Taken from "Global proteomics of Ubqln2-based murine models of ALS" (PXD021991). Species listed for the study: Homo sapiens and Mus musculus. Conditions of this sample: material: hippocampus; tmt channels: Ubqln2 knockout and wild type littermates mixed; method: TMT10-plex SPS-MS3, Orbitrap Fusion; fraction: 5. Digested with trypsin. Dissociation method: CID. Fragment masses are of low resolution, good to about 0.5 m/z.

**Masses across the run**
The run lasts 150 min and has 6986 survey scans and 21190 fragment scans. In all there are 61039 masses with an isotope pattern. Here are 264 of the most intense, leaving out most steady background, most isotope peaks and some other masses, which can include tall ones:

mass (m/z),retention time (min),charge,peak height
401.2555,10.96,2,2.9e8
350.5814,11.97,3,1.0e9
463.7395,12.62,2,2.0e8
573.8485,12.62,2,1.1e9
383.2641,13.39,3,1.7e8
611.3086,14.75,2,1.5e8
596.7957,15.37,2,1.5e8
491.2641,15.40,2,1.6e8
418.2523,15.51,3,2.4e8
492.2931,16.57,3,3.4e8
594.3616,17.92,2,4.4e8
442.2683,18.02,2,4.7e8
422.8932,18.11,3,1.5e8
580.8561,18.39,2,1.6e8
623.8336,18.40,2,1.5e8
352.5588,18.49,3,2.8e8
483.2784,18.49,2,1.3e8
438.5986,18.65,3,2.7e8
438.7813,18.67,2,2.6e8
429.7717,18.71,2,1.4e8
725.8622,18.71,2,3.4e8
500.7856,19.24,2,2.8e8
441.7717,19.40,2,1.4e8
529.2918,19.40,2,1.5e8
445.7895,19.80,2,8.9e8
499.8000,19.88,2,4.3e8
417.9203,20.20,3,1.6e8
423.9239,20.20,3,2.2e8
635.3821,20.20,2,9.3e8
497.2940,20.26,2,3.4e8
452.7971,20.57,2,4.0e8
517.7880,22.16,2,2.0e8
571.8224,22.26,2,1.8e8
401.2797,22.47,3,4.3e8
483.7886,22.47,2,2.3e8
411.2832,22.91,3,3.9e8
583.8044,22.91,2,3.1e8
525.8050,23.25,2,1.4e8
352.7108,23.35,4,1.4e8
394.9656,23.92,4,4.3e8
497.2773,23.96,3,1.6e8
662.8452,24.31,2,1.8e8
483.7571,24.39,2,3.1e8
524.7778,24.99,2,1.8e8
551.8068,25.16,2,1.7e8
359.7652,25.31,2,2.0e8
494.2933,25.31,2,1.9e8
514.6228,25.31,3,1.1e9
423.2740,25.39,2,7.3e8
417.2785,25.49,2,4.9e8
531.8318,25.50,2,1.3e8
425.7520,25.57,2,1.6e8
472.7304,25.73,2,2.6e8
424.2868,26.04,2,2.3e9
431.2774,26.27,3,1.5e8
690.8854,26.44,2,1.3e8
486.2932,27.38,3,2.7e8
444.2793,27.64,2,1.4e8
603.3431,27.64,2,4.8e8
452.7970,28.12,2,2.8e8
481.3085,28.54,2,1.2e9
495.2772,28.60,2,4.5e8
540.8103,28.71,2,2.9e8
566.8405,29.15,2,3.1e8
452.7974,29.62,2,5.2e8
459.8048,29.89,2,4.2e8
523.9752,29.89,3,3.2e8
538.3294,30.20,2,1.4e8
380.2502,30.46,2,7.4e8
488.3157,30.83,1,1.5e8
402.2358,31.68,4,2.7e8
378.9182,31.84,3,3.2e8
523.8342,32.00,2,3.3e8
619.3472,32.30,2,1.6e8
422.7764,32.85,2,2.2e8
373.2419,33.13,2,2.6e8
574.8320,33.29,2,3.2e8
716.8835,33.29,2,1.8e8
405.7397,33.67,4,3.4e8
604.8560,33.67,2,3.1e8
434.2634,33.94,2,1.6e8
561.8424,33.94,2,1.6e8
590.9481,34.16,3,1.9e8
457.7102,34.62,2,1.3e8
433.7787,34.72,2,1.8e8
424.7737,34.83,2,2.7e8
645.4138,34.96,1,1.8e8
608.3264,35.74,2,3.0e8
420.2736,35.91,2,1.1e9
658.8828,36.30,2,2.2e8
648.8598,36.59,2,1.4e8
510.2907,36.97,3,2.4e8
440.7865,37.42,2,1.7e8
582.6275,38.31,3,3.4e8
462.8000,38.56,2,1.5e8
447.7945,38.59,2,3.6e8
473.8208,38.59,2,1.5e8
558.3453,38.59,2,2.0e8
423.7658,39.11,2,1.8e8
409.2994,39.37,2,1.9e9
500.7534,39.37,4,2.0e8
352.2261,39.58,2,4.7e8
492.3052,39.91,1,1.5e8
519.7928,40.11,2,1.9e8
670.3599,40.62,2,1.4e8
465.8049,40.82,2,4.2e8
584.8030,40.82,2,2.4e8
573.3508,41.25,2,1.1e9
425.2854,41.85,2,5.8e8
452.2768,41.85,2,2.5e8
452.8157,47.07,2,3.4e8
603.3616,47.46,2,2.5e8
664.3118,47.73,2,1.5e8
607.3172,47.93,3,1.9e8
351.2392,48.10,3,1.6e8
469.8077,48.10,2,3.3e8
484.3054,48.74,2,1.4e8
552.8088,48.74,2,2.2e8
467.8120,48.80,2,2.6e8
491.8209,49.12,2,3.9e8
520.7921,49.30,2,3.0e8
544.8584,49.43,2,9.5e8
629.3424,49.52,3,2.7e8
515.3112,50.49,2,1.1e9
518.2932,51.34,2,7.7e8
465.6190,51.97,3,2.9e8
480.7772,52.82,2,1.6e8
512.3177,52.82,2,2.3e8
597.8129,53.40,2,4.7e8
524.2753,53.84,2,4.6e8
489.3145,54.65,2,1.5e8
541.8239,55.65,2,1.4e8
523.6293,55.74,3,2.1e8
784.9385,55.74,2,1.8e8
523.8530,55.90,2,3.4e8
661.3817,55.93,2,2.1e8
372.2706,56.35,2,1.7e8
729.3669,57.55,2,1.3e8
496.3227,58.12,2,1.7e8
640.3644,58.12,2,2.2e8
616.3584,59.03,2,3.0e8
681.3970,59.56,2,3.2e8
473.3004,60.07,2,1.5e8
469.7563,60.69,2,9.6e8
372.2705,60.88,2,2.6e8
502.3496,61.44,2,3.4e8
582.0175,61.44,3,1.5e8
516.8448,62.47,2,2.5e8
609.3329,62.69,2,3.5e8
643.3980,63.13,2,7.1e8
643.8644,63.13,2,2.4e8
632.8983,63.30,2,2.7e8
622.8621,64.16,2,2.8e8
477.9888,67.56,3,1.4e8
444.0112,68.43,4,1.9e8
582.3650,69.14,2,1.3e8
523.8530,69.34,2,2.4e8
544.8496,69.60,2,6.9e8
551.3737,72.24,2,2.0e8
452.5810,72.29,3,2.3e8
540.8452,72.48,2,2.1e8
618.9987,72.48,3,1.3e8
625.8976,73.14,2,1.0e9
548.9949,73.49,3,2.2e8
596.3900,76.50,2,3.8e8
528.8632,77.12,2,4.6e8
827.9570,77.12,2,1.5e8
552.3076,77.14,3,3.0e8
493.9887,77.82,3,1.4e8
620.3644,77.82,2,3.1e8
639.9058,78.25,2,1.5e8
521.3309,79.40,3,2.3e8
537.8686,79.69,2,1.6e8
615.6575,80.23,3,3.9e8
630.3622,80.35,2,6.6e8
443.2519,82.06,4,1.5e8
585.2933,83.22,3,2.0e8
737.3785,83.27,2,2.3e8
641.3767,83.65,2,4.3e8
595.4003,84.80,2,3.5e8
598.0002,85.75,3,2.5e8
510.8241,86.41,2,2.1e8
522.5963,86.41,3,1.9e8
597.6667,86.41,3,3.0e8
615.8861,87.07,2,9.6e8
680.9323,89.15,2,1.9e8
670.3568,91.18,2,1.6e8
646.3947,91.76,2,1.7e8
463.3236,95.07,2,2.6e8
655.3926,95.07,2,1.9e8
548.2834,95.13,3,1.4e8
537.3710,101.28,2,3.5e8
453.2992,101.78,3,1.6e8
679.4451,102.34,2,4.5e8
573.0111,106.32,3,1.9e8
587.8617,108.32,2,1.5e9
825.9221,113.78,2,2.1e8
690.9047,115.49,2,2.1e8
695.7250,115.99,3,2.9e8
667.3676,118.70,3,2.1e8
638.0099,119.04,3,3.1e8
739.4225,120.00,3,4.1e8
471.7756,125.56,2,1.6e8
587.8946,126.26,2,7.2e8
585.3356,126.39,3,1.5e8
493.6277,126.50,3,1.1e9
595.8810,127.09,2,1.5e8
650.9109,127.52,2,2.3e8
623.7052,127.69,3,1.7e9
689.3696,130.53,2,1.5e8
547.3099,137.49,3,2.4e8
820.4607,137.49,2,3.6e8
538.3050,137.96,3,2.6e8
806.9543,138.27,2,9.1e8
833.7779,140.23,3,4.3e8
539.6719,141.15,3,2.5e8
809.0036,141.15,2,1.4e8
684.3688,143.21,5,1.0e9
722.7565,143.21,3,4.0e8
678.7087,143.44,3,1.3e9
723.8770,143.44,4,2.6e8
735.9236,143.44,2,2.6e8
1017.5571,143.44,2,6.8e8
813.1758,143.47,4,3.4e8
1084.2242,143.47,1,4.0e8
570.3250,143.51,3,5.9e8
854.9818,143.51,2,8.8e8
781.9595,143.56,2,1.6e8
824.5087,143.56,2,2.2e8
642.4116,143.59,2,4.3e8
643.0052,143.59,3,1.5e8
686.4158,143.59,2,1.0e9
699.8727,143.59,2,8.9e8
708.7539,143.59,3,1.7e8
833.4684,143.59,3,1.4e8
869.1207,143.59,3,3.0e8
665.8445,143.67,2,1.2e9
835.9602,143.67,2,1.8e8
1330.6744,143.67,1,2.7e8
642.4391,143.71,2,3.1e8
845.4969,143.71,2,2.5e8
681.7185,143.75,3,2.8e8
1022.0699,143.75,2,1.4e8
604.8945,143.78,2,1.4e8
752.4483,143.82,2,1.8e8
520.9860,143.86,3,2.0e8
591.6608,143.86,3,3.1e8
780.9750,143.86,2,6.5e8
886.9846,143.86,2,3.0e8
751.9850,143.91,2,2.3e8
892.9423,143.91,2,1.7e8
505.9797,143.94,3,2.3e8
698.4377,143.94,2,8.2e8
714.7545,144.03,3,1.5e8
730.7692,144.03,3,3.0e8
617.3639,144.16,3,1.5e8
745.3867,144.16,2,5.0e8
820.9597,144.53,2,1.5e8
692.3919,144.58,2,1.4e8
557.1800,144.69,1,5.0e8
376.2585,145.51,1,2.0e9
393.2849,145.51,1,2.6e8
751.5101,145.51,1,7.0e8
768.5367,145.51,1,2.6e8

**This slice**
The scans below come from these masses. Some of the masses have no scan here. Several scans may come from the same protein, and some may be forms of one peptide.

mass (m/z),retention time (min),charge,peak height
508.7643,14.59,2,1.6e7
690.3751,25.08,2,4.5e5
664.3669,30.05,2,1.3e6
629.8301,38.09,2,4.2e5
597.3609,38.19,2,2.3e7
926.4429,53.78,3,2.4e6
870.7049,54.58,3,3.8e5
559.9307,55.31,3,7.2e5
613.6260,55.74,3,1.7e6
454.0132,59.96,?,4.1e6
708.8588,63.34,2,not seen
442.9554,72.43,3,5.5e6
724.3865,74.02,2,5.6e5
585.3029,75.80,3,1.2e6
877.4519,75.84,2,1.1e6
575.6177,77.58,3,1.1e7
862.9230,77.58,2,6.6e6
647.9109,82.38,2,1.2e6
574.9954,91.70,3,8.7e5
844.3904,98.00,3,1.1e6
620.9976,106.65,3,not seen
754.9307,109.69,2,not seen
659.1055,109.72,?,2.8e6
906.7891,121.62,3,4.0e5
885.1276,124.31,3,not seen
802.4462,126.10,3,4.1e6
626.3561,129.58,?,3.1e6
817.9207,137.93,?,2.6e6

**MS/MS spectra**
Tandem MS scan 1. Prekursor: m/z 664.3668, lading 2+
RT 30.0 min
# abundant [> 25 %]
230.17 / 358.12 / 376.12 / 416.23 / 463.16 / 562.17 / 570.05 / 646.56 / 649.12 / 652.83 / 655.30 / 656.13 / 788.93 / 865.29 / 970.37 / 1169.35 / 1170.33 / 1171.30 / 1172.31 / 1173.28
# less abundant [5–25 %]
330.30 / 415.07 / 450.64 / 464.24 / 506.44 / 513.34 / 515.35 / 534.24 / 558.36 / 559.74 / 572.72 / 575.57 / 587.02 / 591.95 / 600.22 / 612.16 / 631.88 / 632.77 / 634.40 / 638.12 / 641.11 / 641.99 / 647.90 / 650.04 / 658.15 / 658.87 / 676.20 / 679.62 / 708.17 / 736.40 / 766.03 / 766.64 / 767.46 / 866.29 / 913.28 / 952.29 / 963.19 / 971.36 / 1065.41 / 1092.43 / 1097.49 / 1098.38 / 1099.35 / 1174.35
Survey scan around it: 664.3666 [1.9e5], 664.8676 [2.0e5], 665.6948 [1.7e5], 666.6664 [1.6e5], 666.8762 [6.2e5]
Interpreted peaks: {"prec-NH3(2+)": 656.13, "prec-H2O(2+)": 655.30, "y7": 970.37, "y2": 463.16, "b6": 865.29, "b1": 358.12, "b3": 562.17, "b4": 649.12, "y1": 376.12, "b6+i": 866.29, "b2": 415.07, "b4+i": 650.04, "b7": 952.29, "y7+i": 971.36, "b5": 736.40, "y2+i": 464.24, "y6": 913.28, "a3": 534.24}
Plausible peptides: {"[+229.1629]-QGFSSESK[+229.1629]": "99%"}

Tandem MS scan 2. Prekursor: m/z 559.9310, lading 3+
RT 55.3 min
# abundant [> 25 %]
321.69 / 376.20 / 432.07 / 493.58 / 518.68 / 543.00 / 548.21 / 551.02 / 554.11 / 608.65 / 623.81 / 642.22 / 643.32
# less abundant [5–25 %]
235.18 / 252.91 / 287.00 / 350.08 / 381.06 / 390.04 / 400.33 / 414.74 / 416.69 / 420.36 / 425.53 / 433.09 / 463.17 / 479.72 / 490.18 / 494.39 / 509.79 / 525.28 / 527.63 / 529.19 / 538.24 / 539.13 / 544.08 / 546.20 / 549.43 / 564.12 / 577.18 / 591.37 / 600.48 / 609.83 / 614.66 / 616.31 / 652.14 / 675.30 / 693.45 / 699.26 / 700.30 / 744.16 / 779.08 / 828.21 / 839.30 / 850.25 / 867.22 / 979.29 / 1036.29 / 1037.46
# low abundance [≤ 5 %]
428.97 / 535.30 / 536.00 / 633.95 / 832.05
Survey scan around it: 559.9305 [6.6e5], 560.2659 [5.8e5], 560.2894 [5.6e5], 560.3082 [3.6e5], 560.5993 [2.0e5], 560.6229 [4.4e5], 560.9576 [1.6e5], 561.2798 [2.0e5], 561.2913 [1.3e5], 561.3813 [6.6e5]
Interpreted peaks: {"prec-H2O(3+)": 554.11, "b10(2+)": 623.81, "y5": 642.22, "b8(2+)": 518.68, "y3": 432.07, "y5(2+)": 321.69, "y6": 699.26, "b8": 1036.29, "b6-H2O(2+)": 416.69, "b7(2+)": 490.18, "y6(2+)": 350.08, "b7": 979.29, "b8-H2O(2+)": 509.79, "y7(2+)": 414.74, "b6": 850.25, "b6(2+)": 425.53, "y7": 828.21, "y3+i": 433.09, "b8+i": 1037.46, "b10-H2O(2+)": 614.66, "y6+i": 700.30, "y10-H2O(2+)": 535.30}
Plausible peptides: {"[+229.1629]-DMDSTAEGPIPC[+57.0215]R": "99%"}

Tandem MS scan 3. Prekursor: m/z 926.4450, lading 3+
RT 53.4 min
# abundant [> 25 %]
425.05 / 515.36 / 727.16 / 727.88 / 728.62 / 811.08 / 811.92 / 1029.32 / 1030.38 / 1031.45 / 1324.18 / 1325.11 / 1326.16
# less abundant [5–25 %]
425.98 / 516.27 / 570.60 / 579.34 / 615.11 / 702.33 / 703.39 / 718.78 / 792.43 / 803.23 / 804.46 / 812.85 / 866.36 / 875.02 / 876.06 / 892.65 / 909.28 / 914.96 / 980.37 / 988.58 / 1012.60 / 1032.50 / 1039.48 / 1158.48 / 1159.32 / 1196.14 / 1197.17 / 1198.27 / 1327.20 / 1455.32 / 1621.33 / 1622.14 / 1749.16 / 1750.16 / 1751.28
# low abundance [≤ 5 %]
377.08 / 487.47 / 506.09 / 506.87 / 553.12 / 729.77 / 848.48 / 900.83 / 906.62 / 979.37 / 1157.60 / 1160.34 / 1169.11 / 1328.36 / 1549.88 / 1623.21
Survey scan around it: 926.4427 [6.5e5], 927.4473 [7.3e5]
Interpreted peaks: {"y7": 1029.32, "b12(2+)": 811.08, "y7(2+)": 515.36, "b9": 1324.18, "y11(2+)": 727.88, "y4": 702.33, "b13(2+)": 875.02, "y5": 803.23, "b8": 1196.14, "b5": 866.36, "b6": 980.37, "y8(2+)": 579.34}
Plausible peptides: {"[+229.1629]-SEMC[+57.0215]ENSEQPQAQPETPTQK[+229.1629]": "90%"}

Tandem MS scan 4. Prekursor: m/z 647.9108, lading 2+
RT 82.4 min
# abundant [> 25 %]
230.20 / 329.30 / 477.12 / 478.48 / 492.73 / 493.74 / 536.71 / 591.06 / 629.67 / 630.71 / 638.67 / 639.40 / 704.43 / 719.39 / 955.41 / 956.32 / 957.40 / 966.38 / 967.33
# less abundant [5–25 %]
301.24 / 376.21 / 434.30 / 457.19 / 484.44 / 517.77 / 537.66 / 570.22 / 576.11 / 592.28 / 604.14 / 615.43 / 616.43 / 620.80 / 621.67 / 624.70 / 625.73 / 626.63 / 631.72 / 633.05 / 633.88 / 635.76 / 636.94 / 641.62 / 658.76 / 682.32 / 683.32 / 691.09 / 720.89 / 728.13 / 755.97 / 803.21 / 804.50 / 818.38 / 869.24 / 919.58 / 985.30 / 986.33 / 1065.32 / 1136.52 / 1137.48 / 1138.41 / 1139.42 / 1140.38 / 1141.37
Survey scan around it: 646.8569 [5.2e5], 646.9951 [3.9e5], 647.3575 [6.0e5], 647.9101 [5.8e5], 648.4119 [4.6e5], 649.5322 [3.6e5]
Interpreted peaks: {"prec-H2O(2+)": 638.67, "y6": 966.38, "b3": 591.06, "b4": 719.39, "b1": 329.30, "y2": 477.12, "y6+i": 967.33, "y4": 704.43, "y5": 803.21, "y3": 576.11, "y1": 376.21, "b5": 818.38, "a1": 301.24, "b6": 919.58}
Plausible peptides: {"[+229.1629]-VYVQVTK[+229.1629]": "99%"}

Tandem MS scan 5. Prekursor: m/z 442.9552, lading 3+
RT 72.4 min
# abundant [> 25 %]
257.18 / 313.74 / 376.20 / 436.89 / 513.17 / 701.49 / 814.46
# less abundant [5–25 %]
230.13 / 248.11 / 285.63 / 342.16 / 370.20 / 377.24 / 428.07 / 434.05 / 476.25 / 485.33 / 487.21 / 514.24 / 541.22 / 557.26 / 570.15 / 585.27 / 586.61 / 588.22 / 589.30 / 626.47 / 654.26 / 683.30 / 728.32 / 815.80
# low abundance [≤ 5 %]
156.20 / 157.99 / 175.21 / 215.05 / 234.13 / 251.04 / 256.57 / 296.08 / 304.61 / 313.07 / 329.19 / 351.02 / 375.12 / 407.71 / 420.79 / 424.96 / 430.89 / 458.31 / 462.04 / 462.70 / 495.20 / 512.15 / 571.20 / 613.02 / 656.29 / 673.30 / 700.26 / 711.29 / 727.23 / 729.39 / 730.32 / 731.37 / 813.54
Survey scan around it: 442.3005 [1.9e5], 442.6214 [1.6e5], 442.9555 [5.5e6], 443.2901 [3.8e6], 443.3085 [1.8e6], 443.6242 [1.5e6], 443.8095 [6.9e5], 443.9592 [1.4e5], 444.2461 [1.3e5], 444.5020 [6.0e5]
Interpreted peaks: {"y2(2+)": 257.18, "y2": 513.17, "b5": 701.49, "y1": 376.20, "b6": 814.46, "prec-H2O(3+)": 436.89, "b4": 588.22, "b7(2+)": 476.25, "y2+i": 514.24, "y3": 626.47, "y1+i": 377.24, "b3": 487.21, "b4+i": 589.30, "y5(2+)": 420.79}
Plausible peptides: {"[+229.1629]-GTVTLLHK[+229.1629]": "98%"}

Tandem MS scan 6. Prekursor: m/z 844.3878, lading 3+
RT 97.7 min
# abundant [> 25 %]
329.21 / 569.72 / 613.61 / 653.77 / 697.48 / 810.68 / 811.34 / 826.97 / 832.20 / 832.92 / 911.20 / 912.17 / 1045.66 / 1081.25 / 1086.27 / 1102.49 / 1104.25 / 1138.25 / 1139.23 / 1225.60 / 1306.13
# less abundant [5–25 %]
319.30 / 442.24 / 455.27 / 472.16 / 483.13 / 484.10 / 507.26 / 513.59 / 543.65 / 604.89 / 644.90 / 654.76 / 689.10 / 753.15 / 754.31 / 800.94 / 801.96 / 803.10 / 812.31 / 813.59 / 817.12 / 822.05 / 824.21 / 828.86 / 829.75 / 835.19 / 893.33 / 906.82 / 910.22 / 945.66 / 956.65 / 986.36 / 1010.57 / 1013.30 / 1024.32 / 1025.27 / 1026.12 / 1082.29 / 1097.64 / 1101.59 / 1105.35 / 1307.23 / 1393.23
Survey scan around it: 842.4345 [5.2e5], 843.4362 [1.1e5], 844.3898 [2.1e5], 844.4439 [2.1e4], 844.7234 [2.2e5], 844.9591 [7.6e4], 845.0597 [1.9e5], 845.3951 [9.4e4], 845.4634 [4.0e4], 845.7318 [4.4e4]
Interpreted peaks: {"b8": 1138.25, "y13(2+)": 653.77, "y16(2+)": 811.34, "b9": 1225.60, "y9": 911.20, "y14(2+)": 697.48, "b13(2+)": 810.68, "y9+i": 912.17, "b8+i": 1139.23, "y11": 1081.25, "b12(2+) or y15(2+)": 754.31, "b7": 1025.27, "y8": 824.21, "b7+i": 1026.12, "y10": 1024.32, "y5": 507.26, "b6": 910.22, "y11+i": 1082.29, "b17(2+)": 1013.30}
Plausible peptides: {"[+229.1629]-DTTSFEDISPQGISDDSSTGSR": "99%"}

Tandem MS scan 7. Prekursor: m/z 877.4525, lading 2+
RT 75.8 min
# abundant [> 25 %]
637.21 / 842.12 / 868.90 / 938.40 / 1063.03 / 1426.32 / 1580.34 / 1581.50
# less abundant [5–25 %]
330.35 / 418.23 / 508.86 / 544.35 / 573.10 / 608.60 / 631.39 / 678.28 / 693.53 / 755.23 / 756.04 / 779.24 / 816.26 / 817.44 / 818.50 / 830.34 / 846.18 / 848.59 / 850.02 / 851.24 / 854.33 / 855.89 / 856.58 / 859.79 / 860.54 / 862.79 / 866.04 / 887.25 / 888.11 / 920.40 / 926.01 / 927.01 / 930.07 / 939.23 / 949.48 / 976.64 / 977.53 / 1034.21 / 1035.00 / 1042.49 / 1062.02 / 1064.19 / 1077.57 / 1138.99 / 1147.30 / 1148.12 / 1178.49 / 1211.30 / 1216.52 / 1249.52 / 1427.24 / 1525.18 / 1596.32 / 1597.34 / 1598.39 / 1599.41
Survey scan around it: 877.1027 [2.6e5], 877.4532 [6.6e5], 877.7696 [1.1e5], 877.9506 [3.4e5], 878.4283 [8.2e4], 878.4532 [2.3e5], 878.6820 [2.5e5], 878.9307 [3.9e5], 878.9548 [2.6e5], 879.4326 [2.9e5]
Interpreted peaks: {"prec-H2O(2+)": 868.90, "y9": 976.64, "b6-NH3": 818.50, "y9+i": 977.53, "y6": 678.28, "b6-H2O": 817.44, "b3": 544.35, "b4": 631.39}
Plausible peptides: {"[+229.1629]-VSQSFGLQTASEDR": "90%"}

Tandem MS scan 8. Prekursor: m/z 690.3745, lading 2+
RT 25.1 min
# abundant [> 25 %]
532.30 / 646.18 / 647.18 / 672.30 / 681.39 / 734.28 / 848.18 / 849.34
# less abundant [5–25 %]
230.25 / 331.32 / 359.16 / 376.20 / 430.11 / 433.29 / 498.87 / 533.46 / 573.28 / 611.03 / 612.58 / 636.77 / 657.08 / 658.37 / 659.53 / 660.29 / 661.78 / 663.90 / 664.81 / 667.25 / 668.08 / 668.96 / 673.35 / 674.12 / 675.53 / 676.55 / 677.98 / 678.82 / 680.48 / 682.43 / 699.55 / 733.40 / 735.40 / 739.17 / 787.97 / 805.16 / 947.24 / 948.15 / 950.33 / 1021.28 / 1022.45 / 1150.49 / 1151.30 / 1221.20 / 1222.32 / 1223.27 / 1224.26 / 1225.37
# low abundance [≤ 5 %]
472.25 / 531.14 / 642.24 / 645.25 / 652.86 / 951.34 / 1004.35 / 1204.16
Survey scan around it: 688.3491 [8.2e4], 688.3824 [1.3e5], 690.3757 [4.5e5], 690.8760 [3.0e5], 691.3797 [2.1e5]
Interpreted peaks: {"y3": 532.30, "b4": 646.18, "b6": 848.18, "y5": 734.28, "prec-H2O(2+)": 681.39, "y6": 849.34, "b1": 359.16, "y2": 433.29, "y8": 1021.28, "y3+i": 533.46, "b7": 947.24, "b2": 430.11, "y1": 376.20, "y5+i": 735.40, "y7": 950.33, "y8+i": 1022.45, "b5": 733.40, "b7+i": 948.15, "y7+i": 951.34, "b3": 531.14}
Plausible peptides: {"[+229.1629]-EATDSDVGK[+229.1629]": "99%"}

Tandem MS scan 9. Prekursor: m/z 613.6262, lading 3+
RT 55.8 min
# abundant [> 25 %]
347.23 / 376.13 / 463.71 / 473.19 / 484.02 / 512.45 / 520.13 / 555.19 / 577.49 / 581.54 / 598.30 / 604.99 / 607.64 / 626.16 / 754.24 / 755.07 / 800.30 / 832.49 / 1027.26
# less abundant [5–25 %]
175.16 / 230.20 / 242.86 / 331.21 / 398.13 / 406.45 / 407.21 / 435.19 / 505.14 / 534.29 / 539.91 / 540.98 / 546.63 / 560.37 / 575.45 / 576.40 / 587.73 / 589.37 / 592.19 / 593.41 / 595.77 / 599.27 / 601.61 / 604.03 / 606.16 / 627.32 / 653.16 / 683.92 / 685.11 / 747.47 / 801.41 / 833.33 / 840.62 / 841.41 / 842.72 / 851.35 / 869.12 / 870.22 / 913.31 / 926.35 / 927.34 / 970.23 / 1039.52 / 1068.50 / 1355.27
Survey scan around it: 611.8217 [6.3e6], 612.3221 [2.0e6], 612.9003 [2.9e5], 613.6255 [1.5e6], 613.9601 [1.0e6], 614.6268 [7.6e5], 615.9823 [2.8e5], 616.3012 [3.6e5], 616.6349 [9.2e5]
Interpreted peaks: {"y10(2+)": 520.13, "b5": 800.30, "y6": 626.16, "b8": 1027.26, "y11(2+)": 577.49, "y5": 555.19, "b2": 473.19, "y9(2+)": 463.71, "b9-H2O(2+)": 598.30, "y10(3+) or y3": 347.23, "y4": 484.02, "b6": 913.31, "b4": 685.11, "y9": 926.35, "y8(2+)": 435.19, "y6+i": 627.32, "b5+i": 801.41, "b7": 970.23, "y13(2+)": 683.92, "y10": 1039.52, "y7(2+)": 406.45, "b8-H2O(2+)": 505.14, "y9+i": 927.34, "y1": 175.16, "a1": 331.21}
Plausible peptides: {"[+229.1629]-ENPN[+0.9840]DLGGWAAHGDR": "98%"}

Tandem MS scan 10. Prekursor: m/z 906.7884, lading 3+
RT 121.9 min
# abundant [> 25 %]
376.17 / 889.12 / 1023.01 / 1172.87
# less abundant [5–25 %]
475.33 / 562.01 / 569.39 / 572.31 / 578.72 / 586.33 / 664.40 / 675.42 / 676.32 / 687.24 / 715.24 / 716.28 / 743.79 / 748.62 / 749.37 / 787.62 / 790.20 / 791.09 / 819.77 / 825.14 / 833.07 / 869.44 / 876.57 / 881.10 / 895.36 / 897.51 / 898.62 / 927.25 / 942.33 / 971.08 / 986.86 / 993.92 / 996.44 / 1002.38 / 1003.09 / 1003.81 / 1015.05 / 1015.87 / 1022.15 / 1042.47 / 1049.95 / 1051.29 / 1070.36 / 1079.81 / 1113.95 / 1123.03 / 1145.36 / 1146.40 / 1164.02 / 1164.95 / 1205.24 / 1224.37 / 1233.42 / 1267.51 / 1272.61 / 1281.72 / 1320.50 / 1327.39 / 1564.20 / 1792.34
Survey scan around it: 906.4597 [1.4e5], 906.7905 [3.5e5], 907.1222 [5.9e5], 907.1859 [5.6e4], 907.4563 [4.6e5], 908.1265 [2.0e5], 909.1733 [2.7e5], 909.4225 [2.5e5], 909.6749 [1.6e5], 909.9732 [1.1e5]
Interpreted peaks: {"y1": 376.17, "y14(2+)": 889.12, "b4": 715.24, "y5": 790.20, "y13(2+)": 825.14, "y4": 675.42, "y2": 475.33, "b9": 1320.50, "y7": 1042.47, "b7": 1070.36, "y12(2+)": 743.79, "y16(2+)": 1002.38, "b8": 1233.42, "b16(2+)": 1022.15, "y6": 927.25, "b10-H2O(2+) or a4": 687.24, "y10": 1327.39, "y10(2+)": 664.40, "b4+i": 716.28, "b3": 586.33}
Plausible peptides: {"[+229.1629]-DLQEPEEYSAGDLDHDLSVK[+229.1629]": "99%"}

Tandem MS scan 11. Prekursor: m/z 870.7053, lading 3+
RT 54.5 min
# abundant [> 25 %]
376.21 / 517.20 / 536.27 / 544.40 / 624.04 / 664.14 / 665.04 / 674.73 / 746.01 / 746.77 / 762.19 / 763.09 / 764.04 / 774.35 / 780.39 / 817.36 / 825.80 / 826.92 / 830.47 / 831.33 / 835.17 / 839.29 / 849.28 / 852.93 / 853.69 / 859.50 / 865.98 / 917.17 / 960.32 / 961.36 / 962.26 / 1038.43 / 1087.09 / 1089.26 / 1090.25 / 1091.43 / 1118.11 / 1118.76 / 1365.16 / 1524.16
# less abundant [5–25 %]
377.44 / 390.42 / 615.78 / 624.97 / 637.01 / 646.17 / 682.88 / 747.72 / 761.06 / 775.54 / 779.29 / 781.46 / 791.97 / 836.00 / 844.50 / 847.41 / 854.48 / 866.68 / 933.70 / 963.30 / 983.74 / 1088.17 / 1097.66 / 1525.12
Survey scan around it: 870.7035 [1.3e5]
Interpreted peaks: {"y2": 536.27, "b8": 1089.26, "b7": 960.32, "y3": 664.14, "b3": 517.20, "y1": 376.21, "y11(2+)": 825.80, "b8+i": 1090.25, "b7+i": 961.36, "b6": 831.33, "b5": 774.35, "b17(2+)": 1118.11, "y5-NH3": 849.28, "y10(2+) or y4-H2O": 761.06, "b4": 646.17, "y4": 779.29, "b10(2+)": 682.88, "y4(2+)": 390.42}
Plausible peptides: {"[+229.1629]-GMVEQGEEC[+57.0215]DC[+57.0215]GYSDQC[+57.0215]K[+229.1629]": "99%"}

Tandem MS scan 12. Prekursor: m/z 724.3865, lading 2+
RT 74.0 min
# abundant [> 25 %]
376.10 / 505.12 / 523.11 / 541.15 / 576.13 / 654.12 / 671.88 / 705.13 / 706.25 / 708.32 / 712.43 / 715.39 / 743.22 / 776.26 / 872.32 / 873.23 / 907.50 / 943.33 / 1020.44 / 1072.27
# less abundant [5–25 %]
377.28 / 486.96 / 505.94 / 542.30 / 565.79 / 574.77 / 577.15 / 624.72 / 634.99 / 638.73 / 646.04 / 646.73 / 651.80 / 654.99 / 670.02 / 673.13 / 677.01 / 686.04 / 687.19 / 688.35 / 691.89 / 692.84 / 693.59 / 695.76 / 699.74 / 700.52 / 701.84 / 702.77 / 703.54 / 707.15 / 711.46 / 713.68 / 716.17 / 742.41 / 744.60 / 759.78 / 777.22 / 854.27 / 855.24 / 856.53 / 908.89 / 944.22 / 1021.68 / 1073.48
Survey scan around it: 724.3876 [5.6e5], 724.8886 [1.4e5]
Interpreted peaks: {"y4": 705.13, "y1": 376.10, "y3": 576.13, "y6": 907.50, "y2": 505.12, "b10": 1072.27, "y5": 776.26, "prec-H2O(2+)": 715.39, "b9": 943.33, "b7": 743.22, "b8": 872.32, "y7": 1020.44, "b6-H2O": 654.12, "b5": 541.15, "b5-H2O": 523.11, "b9+i": 944.22, "y3+i": 577.15, "y8(2+)": 574.77, "y4-H2O": 687.19, "b6-H2O+i": 654.99, "b8-H2O": 854.27, "y5+i": 777.22, "y1+i": 377.28, "y2+i": 505.94, "b5+i": 542.30, "y9(2+)": 624.72}
Plausible peptides: {"EAVQLMAEAEK[+229.1629]": "99%"}

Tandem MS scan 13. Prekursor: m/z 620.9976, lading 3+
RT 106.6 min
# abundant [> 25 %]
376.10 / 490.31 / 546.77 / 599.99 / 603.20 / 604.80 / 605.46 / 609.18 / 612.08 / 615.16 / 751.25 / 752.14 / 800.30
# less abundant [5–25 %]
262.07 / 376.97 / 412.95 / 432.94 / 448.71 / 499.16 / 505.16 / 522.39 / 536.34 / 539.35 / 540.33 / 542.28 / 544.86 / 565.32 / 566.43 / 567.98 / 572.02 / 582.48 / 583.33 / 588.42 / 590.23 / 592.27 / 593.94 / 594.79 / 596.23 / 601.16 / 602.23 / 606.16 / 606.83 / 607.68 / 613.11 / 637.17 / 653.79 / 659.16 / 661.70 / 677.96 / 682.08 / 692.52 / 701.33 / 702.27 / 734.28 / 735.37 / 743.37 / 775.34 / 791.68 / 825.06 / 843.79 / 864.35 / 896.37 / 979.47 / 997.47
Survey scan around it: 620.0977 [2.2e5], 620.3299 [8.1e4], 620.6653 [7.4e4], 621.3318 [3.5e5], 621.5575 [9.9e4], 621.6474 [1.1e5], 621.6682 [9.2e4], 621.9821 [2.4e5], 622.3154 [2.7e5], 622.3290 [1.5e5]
Interpreted peaks: {"y6": 751.25, "b9(2+)": 604.80, "y6(2+)": 376.10, "b7-H2O(2+)": 490.31, "y6+i": 752.14, "b8-H2O(2+)": 546.77, "prec-H2O(3+)": 615.16, "b3-H2O": 603.20, "b7(2+)": 499.16, "b13(2+)": 843.79, "b7": 997.47, "y5-NH3": 637.17, "b6": 896.37, "y7(2+)": 432.94, "b12(2+)": 775.34, "y4": 539.35, "y7": 864.35, "y6-NH3": 734.28, "y10(2+)": 592.27}
Plausible peptides: {"[+229.1629]-EYVGFATLPN[+0.9840]QVHR": "85%", "[+229.1629]-EYVGFATLPNQ[+0.9840]VHR": "10%"}
These differ only in where the modification sits.

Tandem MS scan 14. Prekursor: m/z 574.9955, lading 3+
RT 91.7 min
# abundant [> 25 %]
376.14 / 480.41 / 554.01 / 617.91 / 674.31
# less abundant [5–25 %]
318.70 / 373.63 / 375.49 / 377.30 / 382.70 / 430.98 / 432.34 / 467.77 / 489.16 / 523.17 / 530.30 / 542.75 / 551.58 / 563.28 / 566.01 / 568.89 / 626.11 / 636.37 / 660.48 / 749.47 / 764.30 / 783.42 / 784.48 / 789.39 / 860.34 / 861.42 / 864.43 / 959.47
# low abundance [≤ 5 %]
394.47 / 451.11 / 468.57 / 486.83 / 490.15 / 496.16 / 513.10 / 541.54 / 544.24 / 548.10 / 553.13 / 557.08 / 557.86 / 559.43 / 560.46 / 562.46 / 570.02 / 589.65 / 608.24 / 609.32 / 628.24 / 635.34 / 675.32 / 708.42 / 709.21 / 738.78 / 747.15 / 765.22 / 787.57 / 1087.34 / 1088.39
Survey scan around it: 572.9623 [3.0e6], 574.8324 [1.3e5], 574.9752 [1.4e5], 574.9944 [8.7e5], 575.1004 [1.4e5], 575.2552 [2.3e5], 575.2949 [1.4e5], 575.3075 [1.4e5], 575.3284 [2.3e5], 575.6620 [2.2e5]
Interpreted peaks: {"b9(2+)": 617.91, "y1": 376.14, "b7(2+)": 480.41, "b10(2+)": 674.31, "y2": 489.16, "y3": 636.37, "y7-H2O(2+)": 523.17, "b7": 959.47, "y4(2+)": 382.70, "b6": 860.34, "y4": 764.30, "b6(2+)": 430.98, "prec-H2O(3+)": 568.89, "b4": 660.48, "b5": 789.39, "y5(2+)": 432.34, "y1+i": 377.30, "y6(2+)": 467.77, "b6+i": 861.42, "b3": 559.43, "y4+i": 765.22, "y2+i": 490.15, "b8(2+)": 544.24}
Plausible peptides: {"[+229.1629]-TVETEAVQM[+15.9949]LK[+229.1629]": "99%"}

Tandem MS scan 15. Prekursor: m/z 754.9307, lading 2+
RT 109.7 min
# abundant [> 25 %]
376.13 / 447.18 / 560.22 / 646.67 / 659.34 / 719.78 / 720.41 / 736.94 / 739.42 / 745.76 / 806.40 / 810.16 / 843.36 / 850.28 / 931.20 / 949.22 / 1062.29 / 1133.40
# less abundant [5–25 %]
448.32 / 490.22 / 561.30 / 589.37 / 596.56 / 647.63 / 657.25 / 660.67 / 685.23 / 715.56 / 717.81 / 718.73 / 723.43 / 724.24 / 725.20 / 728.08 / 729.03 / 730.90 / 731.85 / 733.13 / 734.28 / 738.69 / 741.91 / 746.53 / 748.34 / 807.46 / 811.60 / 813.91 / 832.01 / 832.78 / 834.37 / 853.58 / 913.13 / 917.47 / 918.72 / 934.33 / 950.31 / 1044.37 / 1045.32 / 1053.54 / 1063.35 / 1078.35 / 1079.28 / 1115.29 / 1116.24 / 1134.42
Interpreted peaks: {"y2": 447.18, "y3": 560.22, "y1": 376.13, "y4": 659.34, "prec-H2O(2+)": 745.76, "y5": 806.40, "b9": 949.22, "b11": 1133.40, "b8": 850.28, "y6": 934.33, "b10-NH3": 1045.32, "b10-H2O": 1044.37, "y8": 1078.35, "b11+i": 1134.42, "y5+i": 807.46, "b7-H2O": 685.23, "y2+i": 448.32, "y3+i": 561.30, "y8+i": 1079.28, "b9+i": 950.31}
Plausible peptides: {"SETLGSQFVLAK[+229.1629]": "99%"}

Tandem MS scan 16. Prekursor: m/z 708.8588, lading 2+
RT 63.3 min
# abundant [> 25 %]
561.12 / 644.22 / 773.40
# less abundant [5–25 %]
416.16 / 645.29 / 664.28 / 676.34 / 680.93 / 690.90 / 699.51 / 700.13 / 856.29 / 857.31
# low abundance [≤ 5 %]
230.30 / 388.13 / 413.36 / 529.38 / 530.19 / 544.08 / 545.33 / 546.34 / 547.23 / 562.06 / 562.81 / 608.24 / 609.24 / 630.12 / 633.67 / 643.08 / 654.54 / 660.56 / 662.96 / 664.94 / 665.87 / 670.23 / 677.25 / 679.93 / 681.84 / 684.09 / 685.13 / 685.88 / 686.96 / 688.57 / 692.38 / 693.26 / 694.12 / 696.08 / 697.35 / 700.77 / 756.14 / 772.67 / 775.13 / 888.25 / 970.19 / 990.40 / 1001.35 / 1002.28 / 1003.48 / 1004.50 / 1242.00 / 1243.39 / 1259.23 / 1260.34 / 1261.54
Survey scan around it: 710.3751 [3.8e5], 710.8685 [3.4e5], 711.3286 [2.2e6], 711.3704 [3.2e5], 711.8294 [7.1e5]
Interpreted peaks: {"y7": 773.40, "b3": 644.22, "y5": 561.12, "b3+i": 645.29, "b5": 856.29, "prec-H2O(2+)": 699.51, "y6": 676.34, "b5+i": 857.31, "b1": 416.16, "y5+i": 562.06, "y9": 1001.35, "y6+i": 677.25, "y7-NH3": 756.14, "b2": 529.38, "b6": 970.19, "y9+i": 1002.28}
Plausible peptides: {"[+229.1629]-WLDPDNSANR": "99%"}

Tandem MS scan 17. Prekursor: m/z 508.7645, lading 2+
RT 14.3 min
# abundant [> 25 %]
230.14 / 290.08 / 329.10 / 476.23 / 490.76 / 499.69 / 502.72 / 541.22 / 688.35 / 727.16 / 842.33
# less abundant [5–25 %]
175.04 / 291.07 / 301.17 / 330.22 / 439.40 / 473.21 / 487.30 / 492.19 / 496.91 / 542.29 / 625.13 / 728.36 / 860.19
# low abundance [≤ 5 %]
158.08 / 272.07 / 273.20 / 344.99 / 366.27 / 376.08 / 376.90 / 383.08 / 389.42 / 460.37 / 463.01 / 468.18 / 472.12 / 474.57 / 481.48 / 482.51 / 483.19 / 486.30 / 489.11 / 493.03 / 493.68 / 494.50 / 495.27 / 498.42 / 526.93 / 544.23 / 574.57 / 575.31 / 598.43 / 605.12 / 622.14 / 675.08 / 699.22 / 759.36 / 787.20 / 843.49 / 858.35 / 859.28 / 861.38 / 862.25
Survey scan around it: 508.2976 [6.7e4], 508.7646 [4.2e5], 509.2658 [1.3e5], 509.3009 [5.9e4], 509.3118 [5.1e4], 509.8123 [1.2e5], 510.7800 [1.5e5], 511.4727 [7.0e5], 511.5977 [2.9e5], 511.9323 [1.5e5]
Interpreted peaks: {"y4": 476.23, "b3": 541.22, "b5": 727.16, "y6": 688.35, "y2": 290.08, "b1": 329.10, "b6": 842.33, "prec-H2O(2+)": 499.69, "y1": 175.04, "a1": 301.17, "b5+i": 728.36, "b3+i": 542.29, "b6+i": 843.49, "y1-NH3": 158.08, "y2-H2O": 272.07}
Plausible peptides: {"[+229.1629]-VPDGEDR": "90%"}

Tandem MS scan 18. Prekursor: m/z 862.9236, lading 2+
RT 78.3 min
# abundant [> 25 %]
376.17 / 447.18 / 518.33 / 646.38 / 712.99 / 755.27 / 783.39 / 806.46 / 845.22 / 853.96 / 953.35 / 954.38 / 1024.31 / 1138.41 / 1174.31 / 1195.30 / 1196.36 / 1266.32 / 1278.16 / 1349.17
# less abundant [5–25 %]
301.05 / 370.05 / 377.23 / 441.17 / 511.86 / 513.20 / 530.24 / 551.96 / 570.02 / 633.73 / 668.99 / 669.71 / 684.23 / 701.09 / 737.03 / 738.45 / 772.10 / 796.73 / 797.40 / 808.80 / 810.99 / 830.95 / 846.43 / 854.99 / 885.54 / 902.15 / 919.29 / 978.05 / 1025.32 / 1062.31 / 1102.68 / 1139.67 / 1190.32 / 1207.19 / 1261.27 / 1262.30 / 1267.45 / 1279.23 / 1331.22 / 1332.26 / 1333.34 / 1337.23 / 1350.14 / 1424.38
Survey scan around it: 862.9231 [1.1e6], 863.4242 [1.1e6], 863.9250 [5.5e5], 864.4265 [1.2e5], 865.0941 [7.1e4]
Interpreted peaks: {"y5": 806.46, "y9": 1195.30, "y6": 953.35, "y12(2+)": 712.99, "prec-H2O(2+)": 853.96, "y1": 376.17, "y10": 1266.32, "y2": 447.18, "y7": 1024.31, "b13": 1349.17, "y6+i": 954.38, "y3": 518.33, "y4": 646.38, "y8": 1138.41, "y9+i": 1196.36, "b13-NH3": 1332.26, "y10+i": 1267.45, "b8": 772.10, "b9-NH3": 902.15, "y7+i": 1025.32, "b13+i": 1350.14, "b9": 919.29, "b4-H2O": 441.17, "b5-NH3 or y7(2+)": 513.20, "y12": 1424.38, "b12-NH3": 1261.27, "b10-NH3": 1062.31, "b7-NH3": 684.23, "b5": 530.24, "b2": 301.05, "b11": 1207.19, "y10(2+)": 633.73, "b3-H2O": 370.05, "b12-NH3+i": 1262.30, "b13-NH3+i": 1333.34, "b6-NH3": 570.02, "y13-H2O(2+)": 796.73, "b11-NH3": 1190.32, "b5-H2O": 511.86, "b13-H2O": 1331.22, "b7": 701.09, "y1+i": 377.23}
Plausible peptides: {"NWSAAGNAFC[+57.0215]QAAK[+229.1629]": "99%"}

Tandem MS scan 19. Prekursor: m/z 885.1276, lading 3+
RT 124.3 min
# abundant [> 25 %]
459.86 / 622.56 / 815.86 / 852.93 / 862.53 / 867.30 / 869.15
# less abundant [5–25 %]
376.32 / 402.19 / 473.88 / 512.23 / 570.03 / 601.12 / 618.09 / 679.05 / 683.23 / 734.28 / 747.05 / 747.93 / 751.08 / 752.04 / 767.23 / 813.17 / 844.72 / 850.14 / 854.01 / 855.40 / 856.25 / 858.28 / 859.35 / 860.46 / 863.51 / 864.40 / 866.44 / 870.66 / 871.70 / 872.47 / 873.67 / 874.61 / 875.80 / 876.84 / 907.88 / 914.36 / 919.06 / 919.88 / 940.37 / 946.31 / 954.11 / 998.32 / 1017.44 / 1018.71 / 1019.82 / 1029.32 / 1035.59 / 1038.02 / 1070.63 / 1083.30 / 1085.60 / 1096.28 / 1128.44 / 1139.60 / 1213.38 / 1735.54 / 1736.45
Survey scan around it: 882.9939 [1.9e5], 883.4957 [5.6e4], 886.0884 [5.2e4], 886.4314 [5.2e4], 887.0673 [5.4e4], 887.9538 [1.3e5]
Interpreted peaks: {"b4(2+)": 459.86, "b7(2+)": 622.56, "b10(2+)": 815.86, "b3(2+)": 402.19, "b15(2+)": 1139.60, "b13(2+)": 1018.71, "y1": 376.32, "b12(2+)": 954.11, "b14(2+)": 1083.30}
Plausible peptides: {"[+229.1629]-K[+229.1629]TDDPIDEEEEFEELK[+229.1629]": "99%"}

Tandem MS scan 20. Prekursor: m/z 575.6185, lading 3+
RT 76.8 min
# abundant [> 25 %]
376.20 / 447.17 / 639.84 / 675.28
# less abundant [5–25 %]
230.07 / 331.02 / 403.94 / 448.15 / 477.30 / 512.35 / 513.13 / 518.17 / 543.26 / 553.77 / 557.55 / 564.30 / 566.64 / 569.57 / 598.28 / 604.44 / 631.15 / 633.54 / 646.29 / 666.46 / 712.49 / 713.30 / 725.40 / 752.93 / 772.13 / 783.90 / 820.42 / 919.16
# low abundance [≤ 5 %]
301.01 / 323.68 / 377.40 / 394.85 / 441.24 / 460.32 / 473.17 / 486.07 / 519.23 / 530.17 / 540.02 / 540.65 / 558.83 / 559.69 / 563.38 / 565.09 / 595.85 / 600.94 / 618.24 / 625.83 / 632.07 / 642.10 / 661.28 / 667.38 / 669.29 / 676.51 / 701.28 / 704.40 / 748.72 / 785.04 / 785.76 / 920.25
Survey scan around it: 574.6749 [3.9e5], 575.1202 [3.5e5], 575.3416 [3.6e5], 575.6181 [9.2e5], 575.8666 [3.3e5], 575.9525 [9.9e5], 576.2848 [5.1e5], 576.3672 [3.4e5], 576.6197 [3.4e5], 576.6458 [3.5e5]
Same neutral mass as scan 18, at another charge, but 2 min earlier. Recurring here: that scan's b2, b5, b7, b8, y1, y2, y3 and y4.
Interpreted peaks: {"b12(2+)": 639.84, "y2": 447.17, "b13(2+)": 675.28, "y1": 376.20, "b12-H2O(2+) or b12-NH3(2+)": 631.15, "b11(2+)": 604.44, "y5(2+)": 403.94, "y3": 518.17, "y6(2+)": 477.30, "y9(2+)": 598.28, "b8": 772.13, "y4": 646.29, "y2+i": 448.15, "b5": 530.17, "b7": 701.28, "b2": 301.01, "y11(2+)": 669.29, "y1+i": 377.40, "y3+i": 519.23}
Plausible peptides: {"NWSAAGNAFC[+57.0215]QAAK[+229.1629]": "99%"}

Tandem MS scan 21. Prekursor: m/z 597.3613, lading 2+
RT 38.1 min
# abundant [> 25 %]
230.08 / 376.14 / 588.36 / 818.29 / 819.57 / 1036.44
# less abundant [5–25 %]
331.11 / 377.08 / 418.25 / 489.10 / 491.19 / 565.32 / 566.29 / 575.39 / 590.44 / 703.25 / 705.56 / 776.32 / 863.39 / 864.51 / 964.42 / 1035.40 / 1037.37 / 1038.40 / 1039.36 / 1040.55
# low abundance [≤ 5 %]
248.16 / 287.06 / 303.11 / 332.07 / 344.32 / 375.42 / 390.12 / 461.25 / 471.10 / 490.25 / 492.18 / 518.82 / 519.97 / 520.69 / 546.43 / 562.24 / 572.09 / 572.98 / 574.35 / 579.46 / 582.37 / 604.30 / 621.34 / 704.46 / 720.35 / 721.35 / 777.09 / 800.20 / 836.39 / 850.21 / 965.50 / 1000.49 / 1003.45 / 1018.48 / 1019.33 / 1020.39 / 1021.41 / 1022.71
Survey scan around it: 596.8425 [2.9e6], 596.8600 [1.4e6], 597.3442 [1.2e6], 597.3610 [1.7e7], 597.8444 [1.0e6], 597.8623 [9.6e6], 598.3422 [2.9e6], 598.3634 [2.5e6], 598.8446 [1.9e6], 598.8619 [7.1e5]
Interpreted peaks: {"y1": 376.14, "b6": 818.29, "prec-H2O(2+)": 588.36, "y4": 705.56, "y6": 863.39, "y1+i": 377.08, "b4": 590.44, "b3": 489.10, "y2": 491.19, "y5": 776.32, "b1": 331.11, "b5": 703.25, "b2": 418.25, "y6+i": 864.51, "y3": 604.30, "a1": 303.11, "a3": 461.25, "b4-H2O": 572.09, "b6-H2O": 800.20, "b3-H2O": 471.10, "y2+i": 492.18, "b3+i": 490.25, "a2": 390.12}
Plausible peptides: {"[+229.1629]-TSATLDK[+229.1629]": "99%"}

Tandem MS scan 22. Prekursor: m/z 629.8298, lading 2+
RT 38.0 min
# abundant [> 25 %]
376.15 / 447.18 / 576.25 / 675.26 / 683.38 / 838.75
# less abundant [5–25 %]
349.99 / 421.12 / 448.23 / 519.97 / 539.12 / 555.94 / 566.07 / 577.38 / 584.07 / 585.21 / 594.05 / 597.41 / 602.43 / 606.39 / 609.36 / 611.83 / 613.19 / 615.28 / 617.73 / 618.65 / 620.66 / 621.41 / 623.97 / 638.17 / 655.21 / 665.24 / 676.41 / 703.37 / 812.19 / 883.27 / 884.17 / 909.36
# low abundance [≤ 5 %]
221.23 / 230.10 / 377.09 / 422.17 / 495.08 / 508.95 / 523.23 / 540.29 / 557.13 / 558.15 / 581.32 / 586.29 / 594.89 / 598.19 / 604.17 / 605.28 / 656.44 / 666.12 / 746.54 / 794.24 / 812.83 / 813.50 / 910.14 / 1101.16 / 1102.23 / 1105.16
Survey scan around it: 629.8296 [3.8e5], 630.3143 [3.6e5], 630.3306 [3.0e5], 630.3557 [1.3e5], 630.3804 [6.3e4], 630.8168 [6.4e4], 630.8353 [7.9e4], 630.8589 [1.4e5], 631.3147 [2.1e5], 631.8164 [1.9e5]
Interpreted peaks: {"y3": 576.25, "y4": 675.26, "y1": 376.15, "y2": 447.18, "b6": 683.38, "prec-H2O(2+)": 620.66, "b5": 584.07, "y4+i": 676.41, "b4": 421.12, "b8": 883.27, "b7": 812.19, "y3+i": 577.38, "b5+i": 585.21, "y6": 909.36, "y2+i": 448.23, "b3": 349.99, "b6-H2O": 665.24, "a6": 655.21, "b5-H2O": 566.07, "b7-H2O": 794.24, "y1+i": 377.09, "b4+i": 422.17, "b6-H2O+i": 666.12}
Plausible peptides: {"YGEAYVEAK[+229.1629]": "99%"}

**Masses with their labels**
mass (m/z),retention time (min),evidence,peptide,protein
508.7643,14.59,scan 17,[+229.1629]-VPDGEDR,Rtn3
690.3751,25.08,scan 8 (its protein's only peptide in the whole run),[+229.1629]-EATDSDVGK[+229.1629],Pcdhga7 (rests on one peptide)
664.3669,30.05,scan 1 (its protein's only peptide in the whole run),[+229.1629]-QGFSSESK[+229.1629],Adrb1 (rests on one peptide)
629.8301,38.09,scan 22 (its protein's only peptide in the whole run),YGEAYVEAK[+229.1629],Syt12 (rests on one peptide)
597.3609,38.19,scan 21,[+229.1629]-TSATLDK[+229.1629],Dlgap4
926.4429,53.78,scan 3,[+229.1629]-SEMC[+57.0215]ENSEQPQAQPETPTQK[+229.1629],Rtn3
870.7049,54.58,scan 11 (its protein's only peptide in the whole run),[+229.1629]-GMVEQGEEC[+57.0215]DC[+57.0215]GYSDQC[+57.0215]K[+229.1629],Adam10 (rests on one peptide)
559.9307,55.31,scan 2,[+229.1629]-DMDSTAEGPIPC[+57.0215]R,Dlgap4
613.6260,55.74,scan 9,[+229.1629]-ENPN[+0.9840]DLGGWAAHGDR,Rtn3
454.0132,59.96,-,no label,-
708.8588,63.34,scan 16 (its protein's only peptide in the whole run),[+229.1629]-WLDPDNSANR,Ecd (rests on one peptide)
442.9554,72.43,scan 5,[+229.1629]-GTVTLLHK[+229.1629],Vps13d
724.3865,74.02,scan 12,EAVQLMAEAEK[+229.1629],Napb
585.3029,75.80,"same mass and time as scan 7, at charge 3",[+229.1629]-VSQSFGLQTASEDR,Vps13d
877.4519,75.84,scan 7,[+229.1629]-VSQSFGLQTASEDR,Vps13d
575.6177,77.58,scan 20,NWSAAGNAFC[+57.0215]QAAK[+229.1629],Napb
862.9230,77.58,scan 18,NWSAAGNAFC[+57.0215]QAAK[+229.1629],Napb
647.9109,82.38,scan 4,[+229.1629]-VYVQVTK[+229.1629],Vps13d
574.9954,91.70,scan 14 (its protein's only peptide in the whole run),[+229.1629]-TVETEAVQM[+15.9949]LK[+229.1629],Ppp2r5d (rests on one peptide)
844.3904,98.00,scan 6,[+229.1629]-DTTSFEDISPQGISDDSSTGSR,Ccdc88a
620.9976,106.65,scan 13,[+229.1629]-EYVGFATLPN[+0.9840]QVHR (site uncertain),Septin4
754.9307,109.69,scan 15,SETLGSQFVLAK[+229.1629],Rtn3
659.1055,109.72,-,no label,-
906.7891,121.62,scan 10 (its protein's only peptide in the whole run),[+229.1629]-DLQEPEEYSAGDLDHDLSVK[+229.1629],Shroom2 (rests on one peptide)
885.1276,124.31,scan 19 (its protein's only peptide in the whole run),[+229.1629]-K[+229.1629]TDDPIDEEEEFEELK[+229.1629],Phip (rests on one peptide)
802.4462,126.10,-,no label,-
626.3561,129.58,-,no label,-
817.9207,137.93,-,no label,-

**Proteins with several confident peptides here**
- Scans 2 and 21: 2 peptides of Disks large-associated protein 4 (Dlgap4, B1AZP2). These scans cover residues 308-314 and 349-361 of its 992 residues.
- Scans 3, 9, 15 and 17: 4 peptides of Reticulon-3 (Rtn3, Q9ES97). These scans cover residues 106-117, 192-198, 254-268 and 509-528 of its 964 residues.
- Scans 4, 5 and 7: 3 peptides of Vacuolar protein sorting 13D (Vps13d, B1ART2). These scans cover residues 507-514, 583-596 and 4321-4327 of its 4390 residues.
- Scans 12, 18 and 20: 2 peptides of Beta-soluble NSF attachment protein (Napb, P28663). These scans cover residues 9-19 and 57-70 of its 298 residues.